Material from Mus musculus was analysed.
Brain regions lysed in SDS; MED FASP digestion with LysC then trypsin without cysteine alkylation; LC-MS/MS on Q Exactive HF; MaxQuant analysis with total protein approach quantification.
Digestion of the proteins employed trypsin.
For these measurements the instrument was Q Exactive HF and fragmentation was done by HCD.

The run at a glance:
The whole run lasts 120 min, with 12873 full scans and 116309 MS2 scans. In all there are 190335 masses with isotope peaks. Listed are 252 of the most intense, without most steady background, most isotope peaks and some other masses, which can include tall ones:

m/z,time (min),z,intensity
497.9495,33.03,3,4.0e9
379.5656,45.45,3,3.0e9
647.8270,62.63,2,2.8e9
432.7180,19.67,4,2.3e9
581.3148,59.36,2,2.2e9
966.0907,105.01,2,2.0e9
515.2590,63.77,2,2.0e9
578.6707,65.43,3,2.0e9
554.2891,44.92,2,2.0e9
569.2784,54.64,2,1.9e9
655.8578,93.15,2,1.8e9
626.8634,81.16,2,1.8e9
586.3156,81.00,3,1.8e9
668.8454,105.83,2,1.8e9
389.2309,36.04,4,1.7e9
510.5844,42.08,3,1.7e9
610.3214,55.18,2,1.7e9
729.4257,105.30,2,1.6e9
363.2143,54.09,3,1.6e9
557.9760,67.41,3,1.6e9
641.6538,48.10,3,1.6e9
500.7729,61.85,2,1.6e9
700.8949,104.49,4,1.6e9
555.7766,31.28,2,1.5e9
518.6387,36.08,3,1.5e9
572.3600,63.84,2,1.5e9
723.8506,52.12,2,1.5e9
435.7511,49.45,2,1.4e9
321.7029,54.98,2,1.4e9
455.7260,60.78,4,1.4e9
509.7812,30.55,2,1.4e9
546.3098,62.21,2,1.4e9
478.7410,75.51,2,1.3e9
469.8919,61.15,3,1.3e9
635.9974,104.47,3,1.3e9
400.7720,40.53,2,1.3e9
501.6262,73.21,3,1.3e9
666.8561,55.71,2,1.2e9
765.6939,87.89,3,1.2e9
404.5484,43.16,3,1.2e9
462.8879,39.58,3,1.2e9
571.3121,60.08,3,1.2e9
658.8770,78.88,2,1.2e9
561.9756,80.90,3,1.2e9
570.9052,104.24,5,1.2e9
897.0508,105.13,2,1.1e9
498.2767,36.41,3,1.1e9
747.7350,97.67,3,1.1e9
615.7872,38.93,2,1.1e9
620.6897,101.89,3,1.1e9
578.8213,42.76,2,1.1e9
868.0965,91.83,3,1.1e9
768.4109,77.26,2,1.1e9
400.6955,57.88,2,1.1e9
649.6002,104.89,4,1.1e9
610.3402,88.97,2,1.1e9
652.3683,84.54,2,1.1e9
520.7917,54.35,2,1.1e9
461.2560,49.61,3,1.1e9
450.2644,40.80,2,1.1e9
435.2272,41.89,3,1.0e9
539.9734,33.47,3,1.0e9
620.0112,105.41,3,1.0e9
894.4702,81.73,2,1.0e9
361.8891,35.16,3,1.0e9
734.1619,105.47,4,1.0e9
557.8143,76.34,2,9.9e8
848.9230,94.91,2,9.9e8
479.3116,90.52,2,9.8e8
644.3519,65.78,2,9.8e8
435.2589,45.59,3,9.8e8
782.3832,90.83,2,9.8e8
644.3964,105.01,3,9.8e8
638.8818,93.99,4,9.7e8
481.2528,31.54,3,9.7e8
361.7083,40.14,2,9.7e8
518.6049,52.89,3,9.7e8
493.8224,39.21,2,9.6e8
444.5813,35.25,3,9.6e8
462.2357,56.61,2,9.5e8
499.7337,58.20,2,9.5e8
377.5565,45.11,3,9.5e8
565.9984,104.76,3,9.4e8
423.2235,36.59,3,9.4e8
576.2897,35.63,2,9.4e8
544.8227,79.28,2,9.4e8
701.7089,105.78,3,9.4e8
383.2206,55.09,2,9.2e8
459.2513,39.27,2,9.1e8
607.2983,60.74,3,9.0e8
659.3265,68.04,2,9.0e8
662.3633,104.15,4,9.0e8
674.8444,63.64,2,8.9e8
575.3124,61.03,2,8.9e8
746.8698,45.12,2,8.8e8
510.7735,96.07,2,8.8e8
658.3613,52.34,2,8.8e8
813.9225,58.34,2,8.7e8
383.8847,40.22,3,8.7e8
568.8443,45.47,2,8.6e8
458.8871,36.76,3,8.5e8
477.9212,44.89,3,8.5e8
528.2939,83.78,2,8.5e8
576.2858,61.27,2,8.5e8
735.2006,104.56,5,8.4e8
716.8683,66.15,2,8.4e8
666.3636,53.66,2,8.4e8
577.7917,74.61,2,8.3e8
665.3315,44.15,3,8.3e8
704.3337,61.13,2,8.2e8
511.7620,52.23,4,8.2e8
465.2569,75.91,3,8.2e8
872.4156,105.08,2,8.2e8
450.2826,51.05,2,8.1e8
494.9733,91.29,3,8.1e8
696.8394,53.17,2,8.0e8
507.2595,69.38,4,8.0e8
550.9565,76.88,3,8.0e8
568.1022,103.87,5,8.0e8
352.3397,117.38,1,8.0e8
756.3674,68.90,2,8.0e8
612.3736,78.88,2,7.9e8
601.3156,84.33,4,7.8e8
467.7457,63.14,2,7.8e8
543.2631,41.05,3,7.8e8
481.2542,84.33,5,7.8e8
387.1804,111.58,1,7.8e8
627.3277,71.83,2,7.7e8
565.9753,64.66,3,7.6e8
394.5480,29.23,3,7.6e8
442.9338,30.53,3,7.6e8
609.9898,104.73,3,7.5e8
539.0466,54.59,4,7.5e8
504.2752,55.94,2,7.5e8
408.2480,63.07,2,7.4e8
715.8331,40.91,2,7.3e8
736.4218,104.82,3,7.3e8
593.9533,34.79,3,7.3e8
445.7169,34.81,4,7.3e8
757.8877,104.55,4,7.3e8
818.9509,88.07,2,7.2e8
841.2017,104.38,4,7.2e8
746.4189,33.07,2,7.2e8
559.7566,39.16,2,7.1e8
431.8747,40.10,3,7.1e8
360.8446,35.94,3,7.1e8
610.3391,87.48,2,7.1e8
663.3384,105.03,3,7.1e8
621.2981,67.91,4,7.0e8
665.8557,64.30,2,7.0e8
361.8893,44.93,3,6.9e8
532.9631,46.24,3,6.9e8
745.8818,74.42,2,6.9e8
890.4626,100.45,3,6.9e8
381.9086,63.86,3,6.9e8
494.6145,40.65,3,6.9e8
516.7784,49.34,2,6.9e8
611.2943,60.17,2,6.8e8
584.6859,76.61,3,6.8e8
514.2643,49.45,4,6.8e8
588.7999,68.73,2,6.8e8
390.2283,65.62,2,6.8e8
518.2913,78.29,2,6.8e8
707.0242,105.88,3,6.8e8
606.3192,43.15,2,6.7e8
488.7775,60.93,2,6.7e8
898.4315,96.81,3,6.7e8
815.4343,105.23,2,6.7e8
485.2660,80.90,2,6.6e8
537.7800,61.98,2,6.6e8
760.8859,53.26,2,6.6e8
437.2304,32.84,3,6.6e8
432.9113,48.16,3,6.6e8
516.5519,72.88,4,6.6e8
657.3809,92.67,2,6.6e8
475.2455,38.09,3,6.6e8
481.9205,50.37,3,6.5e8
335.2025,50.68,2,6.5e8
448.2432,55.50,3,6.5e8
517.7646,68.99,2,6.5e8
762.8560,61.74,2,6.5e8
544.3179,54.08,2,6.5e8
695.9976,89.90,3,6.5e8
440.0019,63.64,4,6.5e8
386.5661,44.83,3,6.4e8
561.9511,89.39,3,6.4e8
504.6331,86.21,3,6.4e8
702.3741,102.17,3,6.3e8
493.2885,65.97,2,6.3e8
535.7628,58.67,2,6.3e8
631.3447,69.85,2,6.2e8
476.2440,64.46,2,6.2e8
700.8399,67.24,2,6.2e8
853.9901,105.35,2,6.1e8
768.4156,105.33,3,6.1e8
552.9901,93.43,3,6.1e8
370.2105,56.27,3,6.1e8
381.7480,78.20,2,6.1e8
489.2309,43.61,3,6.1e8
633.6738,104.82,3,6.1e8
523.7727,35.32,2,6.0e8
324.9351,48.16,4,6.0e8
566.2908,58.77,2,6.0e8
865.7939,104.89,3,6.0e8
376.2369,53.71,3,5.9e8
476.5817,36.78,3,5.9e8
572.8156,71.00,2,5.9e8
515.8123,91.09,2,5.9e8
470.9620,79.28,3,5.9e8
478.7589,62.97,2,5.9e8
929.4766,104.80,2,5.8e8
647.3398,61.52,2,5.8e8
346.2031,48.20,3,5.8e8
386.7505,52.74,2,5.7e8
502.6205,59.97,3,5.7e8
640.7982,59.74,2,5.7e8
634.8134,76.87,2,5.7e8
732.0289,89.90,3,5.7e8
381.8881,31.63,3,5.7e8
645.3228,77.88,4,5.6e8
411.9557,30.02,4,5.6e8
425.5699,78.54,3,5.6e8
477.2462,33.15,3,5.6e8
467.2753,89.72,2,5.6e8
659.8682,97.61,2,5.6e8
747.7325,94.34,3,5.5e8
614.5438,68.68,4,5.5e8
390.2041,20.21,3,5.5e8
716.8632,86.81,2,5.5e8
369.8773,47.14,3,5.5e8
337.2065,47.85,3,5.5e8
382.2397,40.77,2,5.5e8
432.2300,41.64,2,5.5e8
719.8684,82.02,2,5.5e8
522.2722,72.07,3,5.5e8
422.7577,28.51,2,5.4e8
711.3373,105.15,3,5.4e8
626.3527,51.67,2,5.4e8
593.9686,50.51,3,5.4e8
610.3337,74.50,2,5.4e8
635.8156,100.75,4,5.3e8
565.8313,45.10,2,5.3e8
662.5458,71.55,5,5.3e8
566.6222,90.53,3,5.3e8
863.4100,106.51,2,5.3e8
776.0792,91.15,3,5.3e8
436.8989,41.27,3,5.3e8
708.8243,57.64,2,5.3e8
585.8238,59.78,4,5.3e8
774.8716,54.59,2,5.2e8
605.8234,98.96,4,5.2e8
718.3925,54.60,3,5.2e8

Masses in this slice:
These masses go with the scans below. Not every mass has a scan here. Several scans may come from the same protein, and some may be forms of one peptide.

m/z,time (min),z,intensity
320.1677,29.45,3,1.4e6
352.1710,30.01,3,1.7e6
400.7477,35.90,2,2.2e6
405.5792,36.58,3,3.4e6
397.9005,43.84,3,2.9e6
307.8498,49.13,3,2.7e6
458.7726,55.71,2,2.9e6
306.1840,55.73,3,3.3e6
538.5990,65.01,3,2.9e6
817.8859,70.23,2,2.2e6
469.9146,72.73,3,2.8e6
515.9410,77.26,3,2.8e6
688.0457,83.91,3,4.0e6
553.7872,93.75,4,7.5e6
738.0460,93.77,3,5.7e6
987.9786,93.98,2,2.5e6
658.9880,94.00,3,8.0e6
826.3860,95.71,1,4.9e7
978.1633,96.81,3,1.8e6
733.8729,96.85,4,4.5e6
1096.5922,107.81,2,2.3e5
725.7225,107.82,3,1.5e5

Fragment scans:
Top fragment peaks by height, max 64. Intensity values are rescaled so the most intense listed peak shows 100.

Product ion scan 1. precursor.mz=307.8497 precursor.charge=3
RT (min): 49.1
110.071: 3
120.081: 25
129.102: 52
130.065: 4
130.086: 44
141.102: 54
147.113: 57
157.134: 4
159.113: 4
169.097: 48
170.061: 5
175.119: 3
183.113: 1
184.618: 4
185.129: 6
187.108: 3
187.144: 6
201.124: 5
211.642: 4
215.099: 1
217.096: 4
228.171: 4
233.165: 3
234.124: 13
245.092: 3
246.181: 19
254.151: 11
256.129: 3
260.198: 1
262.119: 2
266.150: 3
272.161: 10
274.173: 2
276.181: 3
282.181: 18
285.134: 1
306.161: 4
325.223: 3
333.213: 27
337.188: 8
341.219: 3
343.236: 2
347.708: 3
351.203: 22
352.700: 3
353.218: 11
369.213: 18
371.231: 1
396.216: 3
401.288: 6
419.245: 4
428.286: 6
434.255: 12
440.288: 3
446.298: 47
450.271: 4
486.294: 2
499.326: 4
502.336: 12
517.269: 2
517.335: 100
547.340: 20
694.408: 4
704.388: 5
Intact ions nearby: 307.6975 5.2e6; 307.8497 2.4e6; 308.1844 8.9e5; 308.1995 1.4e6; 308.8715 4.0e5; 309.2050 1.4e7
Best hit: INFLMRK
Confidence: moderate, 65%
Next best: none close
Source protein: Small ribosomal subunit protein bS21m (Mrps21, P58059), if the peptide is right
Marked peaks:
147.113,y_1
434.255,y_3
547.340,y_4
274.173,y_4(2+)
694.408,y_5
347.708,y_5(2+)
129.102,y_1-H2O
130.086,y_1-NH3
396.216,y_6-NH3(2+)
120.081,imm(F)

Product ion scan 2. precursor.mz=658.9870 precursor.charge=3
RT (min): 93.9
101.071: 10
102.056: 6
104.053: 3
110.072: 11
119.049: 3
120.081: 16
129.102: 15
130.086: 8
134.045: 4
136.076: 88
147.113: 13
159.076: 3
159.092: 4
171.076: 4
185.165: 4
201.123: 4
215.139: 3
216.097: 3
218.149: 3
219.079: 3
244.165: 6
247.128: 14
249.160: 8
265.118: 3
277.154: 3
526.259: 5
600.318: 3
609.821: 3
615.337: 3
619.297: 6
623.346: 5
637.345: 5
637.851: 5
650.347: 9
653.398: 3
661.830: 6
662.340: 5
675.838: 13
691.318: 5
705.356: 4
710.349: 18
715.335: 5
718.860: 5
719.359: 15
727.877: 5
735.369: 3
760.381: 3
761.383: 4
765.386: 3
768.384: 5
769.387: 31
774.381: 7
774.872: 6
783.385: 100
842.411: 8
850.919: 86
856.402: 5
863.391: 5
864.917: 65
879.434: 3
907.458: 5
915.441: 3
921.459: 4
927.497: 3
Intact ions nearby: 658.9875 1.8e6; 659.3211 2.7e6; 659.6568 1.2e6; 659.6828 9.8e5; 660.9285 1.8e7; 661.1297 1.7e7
Best hit: RQGYGEGFRWLSQYID
Confidence: very high, 99%
Next best: none close
Source protein: small monomeric GTPase (Sar1a, Q99JZ4)
Marked peaks:
134.045,y_1
247.128,y_2
691.318,b_6
526.259,b_9(2+)
619.297,b_10(2+)
675.838,b_11(2+)
719.359,b_12(2+)
783.385,b_13(2+)
864.917,b_14(2+)
921.459,b_15(2+)
710.349,b_12-H2O(2+)
774.381,b_13-H2O(2+)
774.872,b_13-NH3(2+)
856.402,b_14-NH3(2+)
201.123,int. LS
216.097,int. SQ
249.160,int. YI-CO
277.154,int. YI
101.071,imm(Q)
102.056,imm(E)
120.081,imm(F)
136.076,imm(Y)
159.092,imm(W)

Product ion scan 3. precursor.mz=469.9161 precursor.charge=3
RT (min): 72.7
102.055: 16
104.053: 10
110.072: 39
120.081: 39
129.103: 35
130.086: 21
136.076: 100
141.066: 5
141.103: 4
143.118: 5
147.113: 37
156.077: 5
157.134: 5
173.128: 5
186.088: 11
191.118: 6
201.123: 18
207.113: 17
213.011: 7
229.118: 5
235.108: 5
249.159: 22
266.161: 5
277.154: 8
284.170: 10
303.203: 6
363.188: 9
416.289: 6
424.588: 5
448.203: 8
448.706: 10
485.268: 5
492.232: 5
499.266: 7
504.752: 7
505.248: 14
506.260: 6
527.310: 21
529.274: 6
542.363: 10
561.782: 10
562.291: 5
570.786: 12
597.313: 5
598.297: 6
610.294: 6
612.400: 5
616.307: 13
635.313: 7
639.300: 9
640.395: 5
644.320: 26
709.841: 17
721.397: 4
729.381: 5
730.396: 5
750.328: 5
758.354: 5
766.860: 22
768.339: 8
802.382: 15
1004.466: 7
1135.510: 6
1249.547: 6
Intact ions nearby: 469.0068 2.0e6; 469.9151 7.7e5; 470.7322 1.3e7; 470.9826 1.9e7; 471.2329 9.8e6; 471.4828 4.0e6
Best hit: ARLWIEFESEK
Confidence: very high, 99%
Next best: none close
Source protein: E3 ubiquitin-protein ligase NEDD4-like (Nedd4l, Q8CFI0)
Marked peaks:
147.113,y_1
363.188,y_3
492.232,y_4
639.300,y_5
768.339,y_6
527.310,b_4
640.395,b_5
129.103,y_1-H2O
130.086,y_1-NH3
750.328,y_6-H2O
612.400,a_5
102.055,imm(E)
120.081,imm(F)

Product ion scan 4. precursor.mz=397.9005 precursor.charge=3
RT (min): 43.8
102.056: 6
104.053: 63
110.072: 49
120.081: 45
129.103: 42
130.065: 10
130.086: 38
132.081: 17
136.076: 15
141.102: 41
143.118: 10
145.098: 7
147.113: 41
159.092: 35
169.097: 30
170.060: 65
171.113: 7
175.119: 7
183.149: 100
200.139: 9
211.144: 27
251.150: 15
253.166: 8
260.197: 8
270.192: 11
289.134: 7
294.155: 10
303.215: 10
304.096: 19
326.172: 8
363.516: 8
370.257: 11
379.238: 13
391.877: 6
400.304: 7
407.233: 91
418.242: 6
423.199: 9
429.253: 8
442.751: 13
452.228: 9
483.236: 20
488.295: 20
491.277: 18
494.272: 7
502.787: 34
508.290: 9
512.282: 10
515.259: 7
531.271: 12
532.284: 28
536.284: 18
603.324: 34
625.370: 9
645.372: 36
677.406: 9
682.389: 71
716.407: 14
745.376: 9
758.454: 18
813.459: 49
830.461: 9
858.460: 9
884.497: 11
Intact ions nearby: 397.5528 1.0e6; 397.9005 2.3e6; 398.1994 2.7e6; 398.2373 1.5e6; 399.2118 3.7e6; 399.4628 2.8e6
Best hit: PLPAPLDGQRK
Confidence: very high, 99%
Next best: none close
Source protein: U4/U6 small nuclear ribonucleoprotein Prp31 (Prpf31, Q8CCF0)
Marked peaks:
147.113,y_1
303.215,y_2
488.295,y_4
603.324,y_5
716.407,y_6
813.459,y_7
407.233,y_7(2+)
884.497,y_8
442.751,y_8(2+)
491.277,y_9(2+)
211.144,b_2
379.238,b_4
129.103,y_1-H2O
130.086,y_1-NH3
183.149,a_2
326.172,int. PLD

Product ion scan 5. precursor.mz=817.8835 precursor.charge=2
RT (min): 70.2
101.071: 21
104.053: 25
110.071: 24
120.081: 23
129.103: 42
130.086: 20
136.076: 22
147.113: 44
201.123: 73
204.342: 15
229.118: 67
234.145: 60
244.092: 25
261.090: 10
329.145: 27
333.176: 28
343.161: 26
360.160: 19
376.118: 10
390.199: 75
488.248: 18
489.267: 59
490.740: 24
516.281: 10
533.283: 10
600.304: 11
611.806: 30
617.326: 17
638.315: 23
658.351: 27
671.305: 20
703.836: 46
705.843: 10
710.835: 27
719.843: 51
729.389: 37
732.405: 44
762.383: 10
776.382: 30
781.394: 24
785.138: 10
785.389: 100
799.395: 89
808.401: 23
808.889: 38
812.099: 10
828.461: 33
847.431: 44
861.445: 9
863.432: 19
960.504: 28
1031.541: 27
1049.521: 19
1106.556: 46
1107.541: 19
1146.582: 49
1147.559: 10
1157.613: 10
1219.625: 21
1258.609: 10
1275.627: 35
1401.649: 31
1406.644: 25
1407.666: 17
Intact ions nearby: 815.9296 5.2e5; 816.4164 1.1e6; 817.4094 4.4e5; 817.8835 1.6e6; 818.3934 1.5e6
Best hit: DIMEDAIDNRLDSK
Confidence: high, 90%
Next best: none close
Source protein: Syntaxin-binding protein 3 (Stxbp3, Q60770)
Marked peaks:
147.113,y_1
234.145,y_2
732.405,y_6
847.431,y_7
960.504,y_8
1031.541,y_9
516.281,y_9(2+)
1146.582,y_10
1275.627,y_11
638.315,y_11(2+)
1406.644,y_12
703.836,y_12(2+)
229.118,b_2
360.160,b_3
1401.649,b_12
129.103,y_1-H2O
130.086,y_1-NH3
1258.609,y_11-NH3
201.123,a_2
808.889,p-H2O(2+)
343.161,int. IDN
376.118,int. MED
104.053,imm(M)

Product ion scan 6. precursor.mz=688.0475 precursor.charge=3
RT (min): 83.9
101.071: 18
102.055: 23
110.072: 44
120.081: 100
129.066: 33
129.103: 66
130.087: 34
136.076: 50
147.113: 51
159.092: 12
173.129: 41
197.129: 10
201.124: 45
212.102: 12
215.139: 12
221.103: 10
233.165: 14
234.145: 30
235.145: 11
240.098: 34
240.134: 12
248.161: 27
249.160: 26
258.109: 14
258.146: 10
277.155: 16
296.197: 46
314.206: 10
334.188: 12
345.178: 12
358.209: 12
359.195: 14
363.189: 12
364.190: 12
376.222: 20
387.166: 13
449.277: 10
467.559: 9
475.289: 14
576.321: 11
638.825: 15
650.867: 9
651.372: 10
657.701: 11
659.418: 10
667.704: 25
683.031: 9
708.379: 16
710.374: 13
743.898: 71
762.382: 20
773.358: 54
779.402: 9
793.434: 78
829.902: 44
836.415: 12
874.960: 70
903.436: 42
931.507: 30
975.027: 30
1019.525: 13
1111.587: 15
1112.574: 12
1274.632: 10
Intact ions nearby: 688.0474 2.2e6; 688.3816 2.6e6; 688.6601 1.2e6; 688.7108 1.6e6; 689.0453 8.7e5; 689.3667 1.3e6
Best hit: LSLYVADENRELALVQTK
Confidence: very high, 99%
Next best: none close
Source protein: E3 ubiquitin-protein ligase NEDD4-like (Nedd4l, Q8CFI0)
Marked peaks:
147.113,y_1
248.161,y_2
376.222,y_3
475.289,y_4
659.418,y_6
650.867,y_11(2+)
708.379,y_12(2+)
743.898,y_13(2+)
793.434,y_14(2+)
874.960,y_15(2+)
931.507,y_16(2+)
975.027,y_17(2+)
201.124,b_2
314.206,b_3
129.103,y_1-H2O
130.087,y_1-NH3
358.209,y_3-H2O
359.195,y_3-NH3
296.197,b_3-H2O
173.129,a_2
249.160,int. LY-CO
277.155,int. LY
364.190,int. SLY
101.071,imm(Q)
102.055,imm(E)
136.076,imm(Y)
651.372,y_11(2+)+i

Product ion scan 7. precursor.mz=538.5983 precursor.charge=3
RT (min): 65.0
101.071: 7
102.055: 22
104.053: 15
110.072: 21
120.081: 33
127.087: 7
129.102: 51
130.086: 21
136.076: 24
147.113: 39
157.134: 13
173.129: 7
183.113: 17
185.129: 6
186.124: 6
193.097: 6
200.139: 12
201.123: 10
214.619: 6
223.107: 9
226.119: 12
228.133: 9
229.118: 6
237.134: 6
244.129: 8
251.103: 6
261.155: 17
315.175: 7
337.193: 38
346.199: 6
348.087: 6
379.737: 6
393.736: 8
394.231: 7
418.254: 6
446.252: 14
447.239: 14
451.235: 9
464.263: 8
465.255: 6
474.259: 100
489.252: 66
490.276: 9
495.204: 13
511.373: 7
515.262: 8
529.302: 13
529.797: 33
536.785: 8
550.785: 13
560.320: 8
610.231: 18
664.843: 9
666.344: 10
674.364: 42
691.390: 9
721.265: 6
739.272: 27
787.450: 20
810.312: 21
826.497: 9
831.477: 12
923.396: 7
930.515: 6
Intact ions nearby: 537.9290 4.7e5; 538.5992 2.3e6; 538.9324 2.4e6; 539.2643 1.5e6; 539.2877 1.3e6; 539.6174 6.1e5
Best hit: QVVHLNLAEDCMNK
Confidence: very high, 99%
Next best: none close
Source protein: Syntaxin-binding protein 3 (Stxbp3, Q60770)
Marked peaks:
147.113,y_1
261.155,y_2
495.204,y_4
610.231,y_5
739.272,y_6
810.312,y_7
923.396,y_8
228.133,b_2
464.263,b_4
691.390,b_6
346.199,b_6(2+)
129.102,y_1-H2O
130.086,y_1-NH3
244.129,y_2-NH3
721.265,y_6-H2O
446.252,b_4-H2O
447.239,b_4-NH3
560.320,b_5-NH3
674.364,b_6-NH3
337.193,b_6-H2O(2+)
787.450,b_7-NH3
393.736,b_7-H2O(2+)
394.231,b_7-NH3(2+)
101.071,a_1
200.139,a_2
157.134,int. LA-CO
185.129,int. LA
237.134,int. VH
348.087,int. EDC
102.055,imm(E)
104.053,imm(M)
110.072,imm(H)

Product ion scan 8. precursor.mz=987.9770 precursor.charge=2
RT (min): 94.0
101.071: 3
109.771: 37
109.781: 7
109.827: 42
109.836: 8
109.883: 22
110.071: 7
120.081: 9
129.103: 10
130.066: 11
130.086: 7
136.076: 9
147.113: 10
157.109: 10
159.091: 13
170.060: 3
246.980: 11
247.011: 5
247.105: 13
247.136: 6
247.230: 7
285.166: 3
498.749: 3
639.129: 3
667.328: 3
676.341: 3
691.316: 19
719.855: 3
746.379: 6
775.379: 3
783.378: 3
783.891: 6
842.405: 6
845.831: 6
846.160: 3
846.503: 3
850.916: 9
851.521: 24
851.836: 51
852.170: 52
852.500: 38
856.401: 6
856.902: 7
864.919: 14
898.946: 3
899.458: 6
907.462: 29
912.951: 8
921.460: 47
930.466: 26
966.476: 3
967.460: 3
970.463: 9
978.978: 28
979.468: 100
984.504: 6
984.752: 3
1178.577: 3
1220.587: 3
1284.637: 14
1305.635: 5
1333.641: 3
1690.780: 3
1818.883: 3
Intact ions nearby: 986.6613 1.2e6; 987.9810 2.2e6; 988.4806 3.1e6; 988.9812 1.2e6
Same neutral mass as scan 2, at another charge and at about the same time. Shared peaks include scan 2's b_6, b_13(2+), b_14(2+) and b_15(2+).
Best hit: RQGYGEGFRWLSQYID
Confidence: high, 90%
Next best: none close
Source protein: small monomeric GTPase (Sar1a, Q99JZ4)
Marked peaks:
1284.637,y_10
1690.780,y_14
285.166,b_2
691.316,b_6
783.378,b_13(2+)
864.919,b_14(2+)
921.460,b_15(2+)
1333.641,b_11-NH3
667.328,b_11-NH3(2+)
856.401,b_14-NH3(2+)
912.951,b_15-NH3(2+)
978.978,p-H2O(2+)
979.468,p-NH3(2+)
101.071,imm(Q)
120.081,imm(F)
136.076,imm(Y)
159.091,imm(W)
856.902,b_14-NH3(2+)+i

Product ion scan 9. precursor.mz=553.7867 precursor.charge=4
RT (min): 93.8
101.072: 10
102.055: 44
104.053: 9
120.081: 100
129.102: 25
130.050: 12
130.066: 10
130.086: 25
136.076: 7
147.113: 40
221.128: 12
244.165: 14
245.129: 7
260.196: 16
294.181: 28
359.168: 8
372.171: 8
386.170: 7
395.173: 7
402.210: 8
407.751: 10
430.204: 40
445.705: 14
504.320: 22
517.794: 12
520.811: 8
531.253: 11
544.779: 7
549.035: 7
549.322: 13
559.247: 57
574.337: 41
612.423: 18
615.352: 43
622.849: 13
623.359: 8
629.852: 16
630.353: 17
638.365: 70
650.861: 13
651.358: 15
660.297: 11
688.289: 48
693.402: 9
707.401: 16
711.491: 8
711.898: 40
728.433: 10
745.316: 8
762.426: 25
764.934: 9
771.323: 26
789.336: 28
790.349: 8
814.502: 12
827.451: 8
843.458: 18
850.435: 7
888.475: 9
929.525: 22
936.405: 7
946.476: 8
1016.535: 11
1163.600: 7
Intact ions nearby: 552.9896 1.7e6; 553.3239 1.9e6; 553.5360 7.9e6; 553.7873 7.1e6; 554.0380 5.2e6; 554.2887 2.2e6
Best hit: DRSAEETFQLSRWTPFIK at M+1
Confidence: very high, 99%
Next best: none close
Source protein: Syntaxin-binding protein 3 (Stxbp3, Q60770)
Marked peaks:
147.113,y_1
260.196,y_2
504.320,y_4
517.794,y_8(2+)
574.337,y_9(2+)
638.365,y_10(2+)
711.898,y_11(2+)
762.426,y_12(2+)
359.168,b_3
430.204,b_4
559.247,b_5
688.289,b_6
789.336,b_7
395.173,b_7(2+)
936.405,b_8
129.102,y_1-H2O
130.086,y_1-NH3
294.181,y_5-H2O(2+)
929.525,y_7-H2O
629.852,y_10-NH3(2+)
771.323,b_7-H2O
386.170,b_7-H2O(2+)
402.210,a_4
531.253,a_5
660.297,a_6
549.035,p-H2O(4+)
245.129,int. PF
101.072,imm(Q)
102.055,imm(E)
120.081,imm(F)
630.353,y_10-NH3(2+)+i

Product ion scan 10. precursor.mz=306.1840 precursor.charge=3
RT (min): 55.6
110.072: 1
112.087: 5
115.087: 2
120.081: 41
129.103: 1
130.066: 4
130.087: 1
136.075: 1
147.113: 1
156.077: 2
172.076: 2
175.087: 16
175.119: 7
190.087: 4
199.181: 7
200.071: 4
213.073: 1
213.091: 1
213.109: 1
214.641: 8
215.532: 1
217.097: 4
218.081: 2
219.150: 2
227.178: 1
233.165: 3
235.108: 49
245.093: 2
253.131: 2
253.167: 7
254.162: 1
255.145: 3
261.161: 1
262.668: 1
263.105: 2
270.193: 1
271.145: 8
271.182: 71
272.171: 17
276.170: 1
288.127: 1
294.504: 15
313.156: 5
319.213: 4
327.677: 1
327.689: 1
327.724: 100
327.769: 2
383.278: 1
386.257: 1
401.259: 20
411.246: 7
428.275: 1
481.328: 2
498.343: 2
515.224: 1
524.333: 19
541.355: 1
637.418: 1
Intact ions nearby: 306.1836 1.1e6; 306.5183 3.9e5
Best hit: DFLLRPR
Confidence: very high, 99%
Next best: none close
Source protein: E3 ubiquitin-protein ligase NEDD4-like (Nedd4l, Q8CFI0)
Marked peaks:
175.119,y_1
272.171,y_2
428.275,y_3
214.641,y_3(2+)
541.355,y_4
271.182,y_4(2+)
327.724,y_5(2+)
401.259,y_6(2+)
263.105,b_2
254.162,y_2-H2O
255.145,y_2-NH3
411.246,y_3-NH3
524.333,y_4-NH3
262.668,y_4-NH3(2+)
637.418,y_5-NH3
319.213,y_5-NH3(2+)
245.093,b_2-H2O
235.108,a_2
199.181,int. LL-CO
227.178,int. LL
233.165,int. FL-CO
261.161,int. FL
270.193,int. LR
383.278,int. LLR
112.087,imm(R-NH3)
120.081,imm(F)

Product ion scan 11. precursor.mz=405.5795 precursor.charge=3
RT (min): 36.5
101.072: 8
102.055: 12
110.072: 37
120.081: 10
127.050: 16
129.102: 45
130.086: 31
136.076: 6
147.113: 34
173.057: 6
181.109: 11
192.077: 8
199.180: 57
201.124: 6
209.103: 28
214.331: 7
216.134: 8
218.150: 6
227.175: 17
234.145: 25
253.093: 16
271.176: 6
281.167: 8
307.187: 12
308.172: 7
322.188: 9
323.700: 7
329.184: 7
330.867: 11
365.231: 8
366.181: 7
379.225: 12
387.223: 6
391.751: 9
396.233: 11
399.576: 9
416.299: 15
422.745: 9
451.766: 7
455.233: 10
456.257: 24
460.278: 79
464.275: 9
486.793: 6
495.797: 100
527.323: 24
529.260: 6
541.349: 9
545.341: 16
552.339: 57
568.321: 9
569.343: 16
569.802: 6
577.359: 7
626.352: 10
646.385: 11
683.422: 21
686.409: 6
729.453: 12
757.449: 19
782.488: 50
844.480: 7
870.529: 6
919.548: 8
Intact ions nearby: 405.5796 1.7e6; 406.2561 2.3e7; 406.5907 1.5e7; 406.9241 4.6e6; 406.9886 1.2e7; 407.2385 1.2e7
Best hit: ERLGLTEIRK
Confidence: very high, 99%
Next best: none close
Source protein: U4/U6 small nuclear ribonucleoprotein Prp31 (Prpf31, Q8CCF0)
Marked peaks:
147.113,y_1
416.299,y_3
545.341,y_4
646.385,y_5
323.700,y_5(2+)
456.257,b_4
569.343,b_5
129.102,y_1-H2O
130.086,y_1-NH3
102.055,a_1
541.349,a_5
399.576,p-H2O(3+)
Likely co-fragmented peptide: LLAHVRPPVSK (3+), giving b_2 227.175, y_2 234.145, y_5 527.323, y_6 683.422, y_7 782.488, y_8 919.548

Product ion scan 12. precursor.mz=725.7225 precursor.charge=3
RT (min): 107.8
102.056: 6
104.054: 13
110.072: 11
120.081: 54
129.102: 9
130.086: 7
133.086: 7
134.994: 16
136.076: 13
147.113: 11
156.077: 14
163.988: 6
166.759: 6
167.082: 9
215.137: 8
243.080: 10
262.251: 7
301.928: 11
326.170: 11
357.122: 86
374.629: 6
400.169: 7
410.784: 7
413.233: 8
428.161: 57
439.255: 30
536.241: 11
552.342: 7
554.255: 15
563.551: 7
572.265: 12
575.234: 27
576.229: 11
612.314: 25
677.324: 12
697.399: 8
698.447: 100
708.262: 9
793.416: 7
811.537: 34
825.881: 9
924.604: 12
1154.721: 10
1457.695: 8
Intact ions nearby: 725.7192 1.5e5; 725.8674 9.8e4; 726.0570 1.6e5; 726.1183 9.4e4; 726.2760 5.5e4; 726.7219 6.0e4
Best hit: (-17.03)-QMNAFLEGFTELLPIDLIK
Confidence: very high, 99%
Next best: none close
Source protein: E3 ubiquitin-protein ligase NEDD4-like (Nedd4l, Q8CFI0)
Marked peaks:
147.113,y_1
698.447,y_6
811.537,y_7
924.604,y_8
1154.721,y_10
243.080,b_2
357.122,b_3
428.161,b_4
575.234,b_5
129.102,y_1-H2O
130.086,y_1-NH3
400.169,a_4
326.170,int. PID
439.255,int. LPID
552.342,int. PIDLI
102.056,imm(E)
104.054,imm(M)
120.081,imm(F)

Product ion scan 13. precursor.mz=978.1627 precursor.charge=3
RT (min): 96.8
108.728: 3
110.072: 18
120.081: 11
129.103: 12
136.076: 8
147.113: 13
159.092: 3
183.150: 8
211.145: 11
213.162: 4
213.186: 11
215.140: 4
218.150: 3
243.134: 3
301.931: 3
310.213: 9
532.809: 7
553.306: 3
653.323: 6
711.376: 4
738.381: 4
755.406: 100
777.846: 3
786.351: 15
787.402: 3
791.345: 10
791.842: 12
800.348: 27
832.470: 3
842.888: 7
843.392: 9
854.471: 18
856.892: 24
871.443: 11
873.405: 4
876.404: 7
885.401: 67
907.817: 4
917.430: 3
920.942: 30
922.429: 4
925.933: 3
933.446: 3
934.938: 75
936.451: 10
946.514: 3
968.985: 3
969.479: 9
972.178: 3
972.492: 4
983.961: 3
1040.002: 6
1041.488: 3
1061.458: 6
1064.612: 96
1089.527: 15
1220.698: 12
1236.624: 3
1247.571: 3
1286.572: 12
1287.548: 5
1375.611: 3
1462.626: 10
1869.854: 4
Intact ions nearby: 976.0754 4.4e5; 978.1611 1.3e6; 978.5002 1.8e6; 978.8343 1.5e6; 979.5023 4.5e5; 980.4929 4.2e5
Best hit: IEDDSDMIRNWSHLGVPIVPPSQQAK
Confidence: high, 90%
Next best: none close
Source protein: Syntaxin-binding protein 3 (Stxbp3, Q60770)
Marked peaks:
147.113,y_1
218.150,y_2
755.406,y_7
854.471,y_8
1064.612,y_10
532.809,y_10(2+)
1220.698,y_12
243.134,b_2
1462.626,b_12
800.348,b_13(2+)
856.892,b_14(2+)
885.401,b_15(2+)
934.938,b_16(2+)
1040.002,b_18(2+)
129.103,y_1-H2O
738.381,y_7-NH3
791.345,b_13-H2O(2+)
876.404,b_15-H2O(2+)
925.933,b_16-H2O(2+)
215.140,a_2
972.492,p-NH3(3+)
183.150,int. PI-CO
211.145,int. PI
213.162,int. IV
310.213,int. VPI
110.072,imm(H)
159.092,imm(W)
791.842,b_13-H2O(2+)+i

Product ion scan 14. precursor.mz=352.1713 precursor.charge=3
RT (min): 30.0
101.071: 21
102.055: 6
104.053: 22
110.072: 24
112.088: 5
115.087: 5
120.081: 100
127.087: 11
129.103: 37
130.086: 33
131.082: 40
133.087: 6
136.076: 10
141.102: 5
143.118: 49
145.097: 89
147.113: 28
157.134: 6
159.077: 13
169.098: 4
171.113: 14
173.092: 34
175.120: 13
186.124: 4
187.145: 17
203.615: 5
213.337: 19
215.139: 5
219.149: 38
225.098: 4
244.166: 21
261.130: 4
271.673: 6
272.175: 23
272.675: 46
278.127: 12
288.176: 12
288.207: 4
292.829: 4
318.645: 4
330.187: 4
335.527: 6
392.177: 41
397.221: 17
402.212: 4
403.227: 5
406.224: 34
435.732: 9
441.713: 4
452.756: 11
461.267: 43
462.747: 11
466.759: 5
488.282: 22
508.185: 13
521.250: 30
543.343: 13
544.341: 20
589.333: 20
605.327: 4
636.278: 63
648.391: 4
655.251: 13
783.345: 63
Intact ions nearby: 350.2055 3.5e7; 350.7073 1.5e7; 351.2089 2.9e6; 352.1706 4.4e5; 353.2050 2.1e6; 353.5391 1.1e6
Best hit: TAVFDDCRK
Confidence: very high, 99%
Next best: none close
Source protein: Syntaxin-binding protein 3 (Stxbp3, Q60770)
Marked peaks:
147.113,y_1
406.224,y_3
203.615,y_3(2+)
521.250,y_4
261.130,y_4(2+)
636.278,y_5
318.645,y_5(2+)
783.345,y_6
392.177,y_6(2+)
441.713,y_7(2+)
173.092,b_2
129.103,y_1-H2O
130.086,y_1-NH3
145.097,a_2
244.166,a_3
143.118,int. AV-CO
171.113,int. AV
112.088,imm(R-NH3)
120.081,imm(F)

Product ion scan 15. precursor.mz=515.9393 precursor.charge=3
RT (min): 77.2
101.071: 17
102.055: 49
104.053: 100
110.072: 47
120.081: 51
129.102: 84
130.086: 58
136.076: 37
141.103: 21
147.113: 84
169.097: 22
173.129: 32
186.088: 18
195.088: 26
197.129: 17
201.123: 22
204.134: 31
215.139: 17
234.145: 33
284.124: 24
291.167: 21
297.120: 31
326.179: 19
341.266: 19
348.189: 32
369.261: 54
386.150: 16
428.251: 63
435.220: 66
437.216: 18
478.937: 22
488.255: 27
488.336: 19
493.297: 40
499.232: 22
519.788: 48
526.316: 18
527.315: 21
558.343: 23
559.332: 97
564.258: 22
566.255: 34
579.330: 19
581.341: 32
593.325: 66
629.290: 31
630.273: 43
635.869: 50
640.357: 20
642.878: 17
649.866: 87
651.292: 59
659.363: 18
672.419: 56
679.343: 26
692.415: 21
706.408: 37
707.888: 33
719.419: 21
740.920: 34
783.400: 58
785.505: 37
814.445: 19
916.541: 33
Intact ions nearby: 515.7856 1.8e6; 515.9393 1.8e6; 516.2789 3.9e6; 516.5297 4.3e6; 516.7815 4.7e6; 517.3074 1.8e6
Best hit: MPACNIMLLGAQRK
Confidence: very high, 99%
Next best: none close
Source protein: U4/U6 small nuclear ribonucleoprotein Prp31 (Prpf31, Q8CCF0)
Marked peaks:
147.113,y_1
559.332,y_5
672.419,y_6
785.505,y_7
916.541,y_8
659.363,y_12(2+)
707.888,y_13(2+)
630.273,b_6
129.102,y_1-H2O
130.086,y_1-NH3
386.150,int. PACN
499.232,int. PACNI
101.071,imm(Q)
104.053,imm(M)
Likely co-fragmented peptide: RLVPDSDVRFLLSESGSGK (4+), giving y_2 204.134, y_3 291.167, y_4 348.189, b_3 369.261, y_5 435.220, b_5 581.341, y_7 651.292, b_7 783.400

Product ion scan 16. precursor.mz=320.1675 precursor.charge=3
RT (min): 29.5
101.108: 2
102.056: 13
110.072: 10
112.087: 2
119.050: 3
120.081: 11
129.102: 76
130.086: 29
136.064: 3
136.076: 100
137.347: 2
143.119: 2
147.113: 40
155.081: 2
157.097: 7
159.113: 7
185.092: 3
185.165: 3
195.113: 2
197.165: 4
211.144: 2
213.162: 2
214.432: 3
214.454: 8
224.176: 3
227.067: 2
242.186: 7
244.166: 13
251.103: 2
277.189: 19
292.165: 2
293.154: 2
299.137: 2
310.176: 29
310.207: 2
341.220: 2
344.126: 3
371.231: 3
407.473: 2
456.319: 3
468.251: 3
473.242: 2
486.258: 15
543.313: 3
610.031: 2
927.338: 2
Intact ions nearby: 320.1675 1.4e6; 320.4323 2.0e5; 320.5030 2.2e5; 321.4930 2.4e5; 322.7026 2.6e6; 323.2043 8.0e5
Best hit: KLEDYYK
Confidence: very high, 98%
Next best: none close
Source protein: Syntaxin-binding protein 3 (Stxbp3, Q60770)
Marked peaks:
147.113,y_1
310.176,y_2
473.242,y_3
242.186,b_2
371.231,b_3
486.258,b_4
129.102,y_1-H2O
130.086,y_1-NH3
292.165,y_2-H2O
293.154,y_2-NH3
224.176,b_2-H2O
468.251,b_4-H2O
101.108,a_1
102.056,imm(E)
136.076,imm(Y)

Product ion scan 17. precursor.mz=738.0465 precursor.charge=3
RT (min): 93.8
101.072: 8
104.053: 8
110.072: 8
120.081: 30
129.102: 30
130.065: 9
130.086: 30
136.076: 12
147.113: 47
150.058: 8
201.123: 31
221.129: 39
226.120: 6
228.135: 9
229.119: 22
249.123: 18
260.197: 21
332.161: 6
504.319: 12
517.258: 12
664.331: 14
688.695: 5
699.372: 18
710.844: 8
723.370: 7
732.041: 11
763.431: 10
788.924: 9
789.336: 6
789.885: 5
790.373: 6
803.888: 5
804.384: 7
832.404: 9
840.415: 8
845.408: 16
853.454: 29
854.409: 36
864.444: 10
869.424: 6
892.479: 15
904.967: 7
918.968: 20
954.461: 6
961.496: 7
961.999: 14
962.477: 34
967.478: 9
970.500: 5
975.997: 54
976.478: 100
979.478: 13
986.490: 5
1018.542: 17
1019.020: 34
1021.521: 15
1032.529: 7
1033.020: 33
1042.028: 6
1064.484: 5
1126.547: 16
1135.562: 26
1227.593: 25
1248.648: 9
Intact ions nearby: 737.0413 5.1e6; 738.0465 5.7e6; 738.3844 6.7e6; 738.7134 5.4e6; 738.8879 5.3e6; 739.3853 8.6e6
Best hit: DRSAEETFQLSRWTPFIK at M+1
Confidence: high, 90%
Next best: none close
Source protein: Syntaxin-binding protein 3 (Stxbp3, Q60770)
Marked peaks:
147.113,y_1
260.197,y_2
504.319,y_4
970.500,y_16(2+)
699.372,y_17(3+)
789.336,b_7
710.844,b_12(2+)
803.888,b_13(2+)
854.409,b_14(2+)
976.478,b_16(2+)
1033.020,b_17(2+)
129.102,y_1-H2O
130.086,y_1-NH3
961.496,y_16-H2O(2+)
961.999,y_16-NH3(2+)
845.408,b_14-H2O(2+)
732.041,p-NH3(3+)
101.072,imm(Q)
120.081,imm(F)
804.384,b_13(2+)+i

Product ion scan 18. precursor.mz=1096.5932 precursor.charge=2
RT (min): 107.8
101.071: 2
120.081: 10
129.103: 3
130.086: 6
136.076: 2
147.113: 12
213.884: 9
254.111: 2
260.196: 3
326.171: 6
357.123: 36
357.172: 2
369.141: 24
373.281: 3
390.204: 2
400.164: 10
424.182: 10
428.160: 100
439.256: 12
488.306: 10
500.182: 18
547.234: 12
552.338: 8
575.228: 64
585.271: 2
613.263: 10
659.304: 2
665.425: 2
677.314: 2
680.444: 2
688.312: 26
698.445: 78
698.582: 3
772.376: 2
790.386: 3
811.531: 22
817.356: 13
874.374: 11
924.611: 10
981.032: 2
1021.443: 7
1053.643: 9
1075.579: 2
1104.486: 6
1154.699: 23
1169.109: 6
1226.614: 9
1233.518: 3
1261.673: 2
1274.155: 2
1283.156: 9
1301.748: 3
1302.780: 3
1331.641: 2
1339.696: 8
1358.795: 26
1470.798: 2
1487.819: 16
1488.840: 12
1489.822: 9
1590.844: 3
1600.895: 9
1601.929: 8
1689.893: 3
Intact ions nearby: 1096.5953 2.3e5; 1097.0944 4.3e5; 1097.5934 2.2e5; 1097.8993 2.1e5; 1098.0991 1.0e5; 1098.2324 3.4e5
Relative to scan 12, the neutral mass is about 17.03 Da heavier. Shared peaks include scan 12's y_1, y_6, y_7, y_8 and y_10.
Best hit: QMNAFLEGFTELLPIDLIK
Confidence: very high, 99%
Next best: none close
Source protein: E3 ubiquitin-protein ligase NEDD4-like (Nedd4l, Q8CFI0)
Marked peaks:
147.113,y_1
260.196,y_2
373.281,y_3
488.306,y_4
698.445,y_6
811.531,y_7
924.611,y_8
1053.643,y_9
1154.699,y_10
1301.748,y_11
1358.795,y_12
1487.819,y_13
1600.895,y_14
129.103,y_1-H2O
130.086,y_1-NH3
680.444,y_6-H2O
1470.798,y_13-NH3
357.123,b_3-NH3
428.160,b_4-NH3
575.228,b_5-NH3
688.312,b_6-NH3
817.356,b_7-NH3
874.374,b_8-NH3
1021.443,b_9-NH3
101.071,a_1
326.171,int. PID
390.204,int. FLE
439.256,int. LPID
552.338,int. PIDLI
120.081,imm(F)

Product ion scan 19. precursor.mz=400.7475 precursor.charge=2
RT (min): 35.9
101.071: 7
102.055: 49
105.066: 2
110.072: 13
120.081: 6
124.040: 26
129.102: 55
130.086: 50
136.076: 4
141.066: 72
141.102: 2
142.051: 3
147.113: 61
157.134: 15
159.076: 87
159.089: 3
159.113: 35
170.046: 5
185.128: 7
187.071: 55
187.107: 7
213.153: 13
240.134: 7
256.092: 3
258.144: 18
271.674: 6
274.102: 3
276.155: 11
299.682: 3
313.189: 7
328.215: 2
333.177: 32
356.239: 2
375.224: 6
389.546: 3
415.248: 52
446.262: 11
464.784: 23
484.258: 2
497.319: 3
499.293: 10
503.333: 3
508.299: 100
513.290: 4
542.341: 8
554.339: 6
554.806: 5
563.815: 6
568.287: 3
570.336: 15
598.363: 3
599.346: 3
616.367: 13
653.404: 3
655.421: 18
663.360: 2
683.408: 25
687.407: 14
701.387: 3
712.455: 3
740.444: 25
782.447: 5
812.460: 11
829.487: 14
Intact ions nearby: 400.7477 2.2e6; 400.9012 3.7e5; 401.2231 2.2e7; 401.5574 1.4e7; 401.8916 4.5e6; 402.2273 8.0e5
Best hit: LAQLVEK
Confidence: high, 90%
Next best: none close
Source protein: Syntaxin-binding protein 3 (Stxbp3, Q60770)
Marked peaks:
147.113,y_1
276.155,y_2
375.224,y_3
616.367,y_5
687.407,y_6
185.128,b_2
313.189,b_3
129.102,y_1-H2O
130.086,y_1-NH3
258.144,y_2-H2O
599.346,y_5-NH3
299.682,y_5-H2O(2+)
157.134,a_2
101.071,imm(Q)
102.055,imm(E)

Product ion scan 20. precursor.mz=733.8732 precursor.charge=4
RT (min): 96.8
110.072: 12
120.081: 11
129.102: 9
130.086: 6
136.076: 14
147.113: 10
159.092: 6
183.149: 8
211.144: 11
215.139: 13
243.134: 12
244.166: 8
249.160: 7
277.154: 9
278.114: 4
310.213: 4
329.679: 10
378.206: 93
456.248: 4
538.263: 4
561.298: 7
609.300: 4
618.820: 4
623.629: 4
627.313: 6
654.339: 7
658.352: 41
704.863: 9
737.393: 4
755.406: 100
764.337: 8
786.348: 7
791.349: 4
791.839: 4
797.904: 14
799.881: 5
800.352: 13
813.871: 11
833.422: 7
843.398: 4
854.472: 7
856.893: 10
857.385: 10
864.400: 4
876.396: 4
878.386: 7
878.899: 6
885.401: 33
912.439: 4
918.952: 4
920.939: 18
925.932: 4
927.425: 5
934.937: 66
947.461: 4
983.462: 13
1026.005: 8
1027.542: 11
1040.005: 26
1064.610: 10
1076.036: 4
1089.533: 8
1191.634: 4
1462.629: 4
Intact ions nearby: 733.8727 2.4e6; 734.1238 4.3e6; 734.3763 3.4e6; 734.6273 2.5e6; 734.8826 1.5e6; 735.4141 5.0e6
The same neutral mass as scan 13, in a different charge state and at about the same time. The peaks in common include scan 13's b_14(2+), b_15(2+), b_16(2+), b_18(2+), y_1, y_7, y_8 and y_10.
Best hit: IEDDSDMIRNWSHLGVPIVPPSQQAK
Confidence: high, 90%
Next best: none close
Source protein: Syntaxin-binding protein 3 (Stxbp3, Q60770)
Marked peaks:
147.113,y_1
561.298,y_5
658.352,y_6
329.679,y_6(2+)
755.406,y_7
378.206,y_7(2+)
854.472,y_8
1064.610,y_10
243.134,b_2
1462.629,b_12
800.352,b_13(2+)
856.893,b_14(2+)
885.401,b_15(2+)
934.937,b_16(2+)
623.629,b_16(3+)
983.462,b_17(2+)
1040.005,b_18(2+)
1089.533,b_19(2+)
129.102,y_1-H2O
130.086,y_1-NH3
737.393,y_7-H2O
791.349,b_13-H2O(2+)
791.839,b_13-NH3(2+)
876.396,b_15-H2O(2+)
925.932,b_16-H2O(2+)
215.139,a_2
183.149,int. PI-CO
211.144,int. PI
310.213,int. VPI
538.263,int. PPSQQ
609.300,int. PPSQQA
110.072,imm(H)
159.092,imm(W)

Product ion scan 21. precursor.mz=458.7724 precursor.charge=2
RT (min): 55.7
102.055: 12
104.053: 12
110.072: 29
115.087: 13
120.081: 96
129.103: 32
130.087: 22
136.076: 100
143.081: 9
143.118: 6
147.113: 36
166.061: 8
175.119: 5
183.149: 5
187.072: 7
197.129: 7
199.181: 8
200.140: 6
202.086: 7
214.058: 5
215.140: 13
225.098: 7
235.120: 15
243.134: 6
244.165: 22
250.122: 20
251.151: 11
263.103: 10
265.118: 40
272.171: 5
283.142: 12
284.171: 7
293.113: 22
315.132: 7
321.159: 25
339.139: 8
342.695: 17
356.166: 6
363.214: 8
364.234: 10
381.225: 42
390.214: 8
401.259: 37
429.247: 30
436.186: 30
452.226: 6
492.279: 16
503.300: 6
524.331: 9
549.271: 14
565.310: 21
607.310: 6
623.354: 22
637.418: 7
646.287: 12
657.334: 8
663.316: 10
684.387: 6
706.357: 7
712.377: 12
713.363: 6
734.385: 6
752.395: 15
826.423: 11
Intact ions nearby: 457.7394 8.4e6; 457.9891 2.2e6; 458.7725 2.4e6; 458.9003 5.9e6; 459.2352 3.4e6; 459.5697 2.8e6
Same neutral mass as scan 10, in a different charge state and at about the same time. Recurring here: scan 10's b_2, y_1, y_2 and y_6(2+).
Best hit: DFLLRPR
Confidence: high, 90%
Next best: none close
Source protein: E3 ubiquitin-protein ligase NEDD4-like (Nedd4l, Q8CFI0)
Marked peaks:
175.119,y_1
272.171,y_2
401.259,y_6(2+)
263.103,b_2
524.331,y_4-NH3
637.418,y_5-NH3
120.081,imm(F)
Likely co-fragmented peptide: IIHSGGFNLDACK (3+), giving y_1 147.113, y_2 250.122, y_3 321.159, b_3 364.234, y_4 436.186, y_5 549.271, b_6 565.310, y_6 663.316, b_7 712.377, b_8 826.423

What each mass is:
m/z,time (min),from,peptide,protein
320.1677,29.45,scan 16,KLEDYYK,Stxbp3
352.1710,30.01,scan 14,TAVFDDCRK,Stxbp3
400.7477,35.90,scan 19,LAQLVEK,Stxbp3
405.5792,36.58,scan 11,ERLGLTEIRK,Prpf31
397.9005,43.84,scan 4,PLPAPLDGQRK,Prpf31
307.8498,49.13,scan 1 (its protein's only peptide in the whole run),INFLMRK (uncertain),"Mrps21, if the peptide is right (rests on one peptide)"
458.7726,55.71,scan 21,DFLLRPR,Nedd4l
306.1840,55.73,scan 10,DFLLRPR,Nedd4l
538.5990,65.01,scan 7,QVVHLNLAEDCMNK,Stxbp3
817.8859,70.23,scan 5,DIMEDAIDNRLDSK,Stxbp3
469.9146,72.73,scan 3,ARLWIEFESEK,Nedd4l
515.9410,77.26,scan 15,MPACNIMLLGAQRK,Prpf31
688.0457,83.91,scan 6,LSLYVADENRELALVQTK,Nedd4l
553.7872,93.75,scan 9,DRSAEETFQLSRWTPFIK at M+1,Stxbp3
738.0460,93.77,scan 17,DRSAEETFQLSRWTPFIK at M+1,Stxbp3
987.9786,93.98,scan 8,RQGYGEGFRWLSQYID,Sar1a
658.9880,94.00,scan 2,RQGYGEGFRWLSQYID,Sar1a
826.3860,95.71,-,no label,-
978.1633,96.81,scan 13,IEDDSDMIRNWSHLGVPIVPPSQQAK,Stxbp3
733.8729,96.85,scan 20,IEDDSDMIRNWSHLGVPIVPPSQQAK,Stxbp3
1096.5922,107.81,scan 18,QMNAFLEGFTELLPIDLIK,Nedd4l
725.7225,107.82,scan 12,(-17.03)-QMNAFLEGFTELLPIDLIK,Nedd4l

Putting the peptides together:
- Scans 3, 6, 10, 12, 18 and 21: 4 peptides of E3 ubiquitin-protein ligase NEDD4-like (Nedd4l, Q8CFI0). These scans cover residues 75-92, 158-164, 675-685 and 852-870 of its 1004 residues.
- Scans 4, 11 and 15: 3 peptides of U4/U6 small nuclear ribonucleoprotein Prp31 (Prpf31, Q8CCF0). These scans cover residues 244-257, 342-352 and 364-373 of its 499 residues.
- Scans 5, 7, 9, 13, 14, 16, 17, 19 and 20: 7 peptides of Syntaxin-binding protein 3 (Stxbp3, Q60770). These scans cover residues 20-28, 207-220, 344-357, 432-457 and 462-493 of its 592 residues.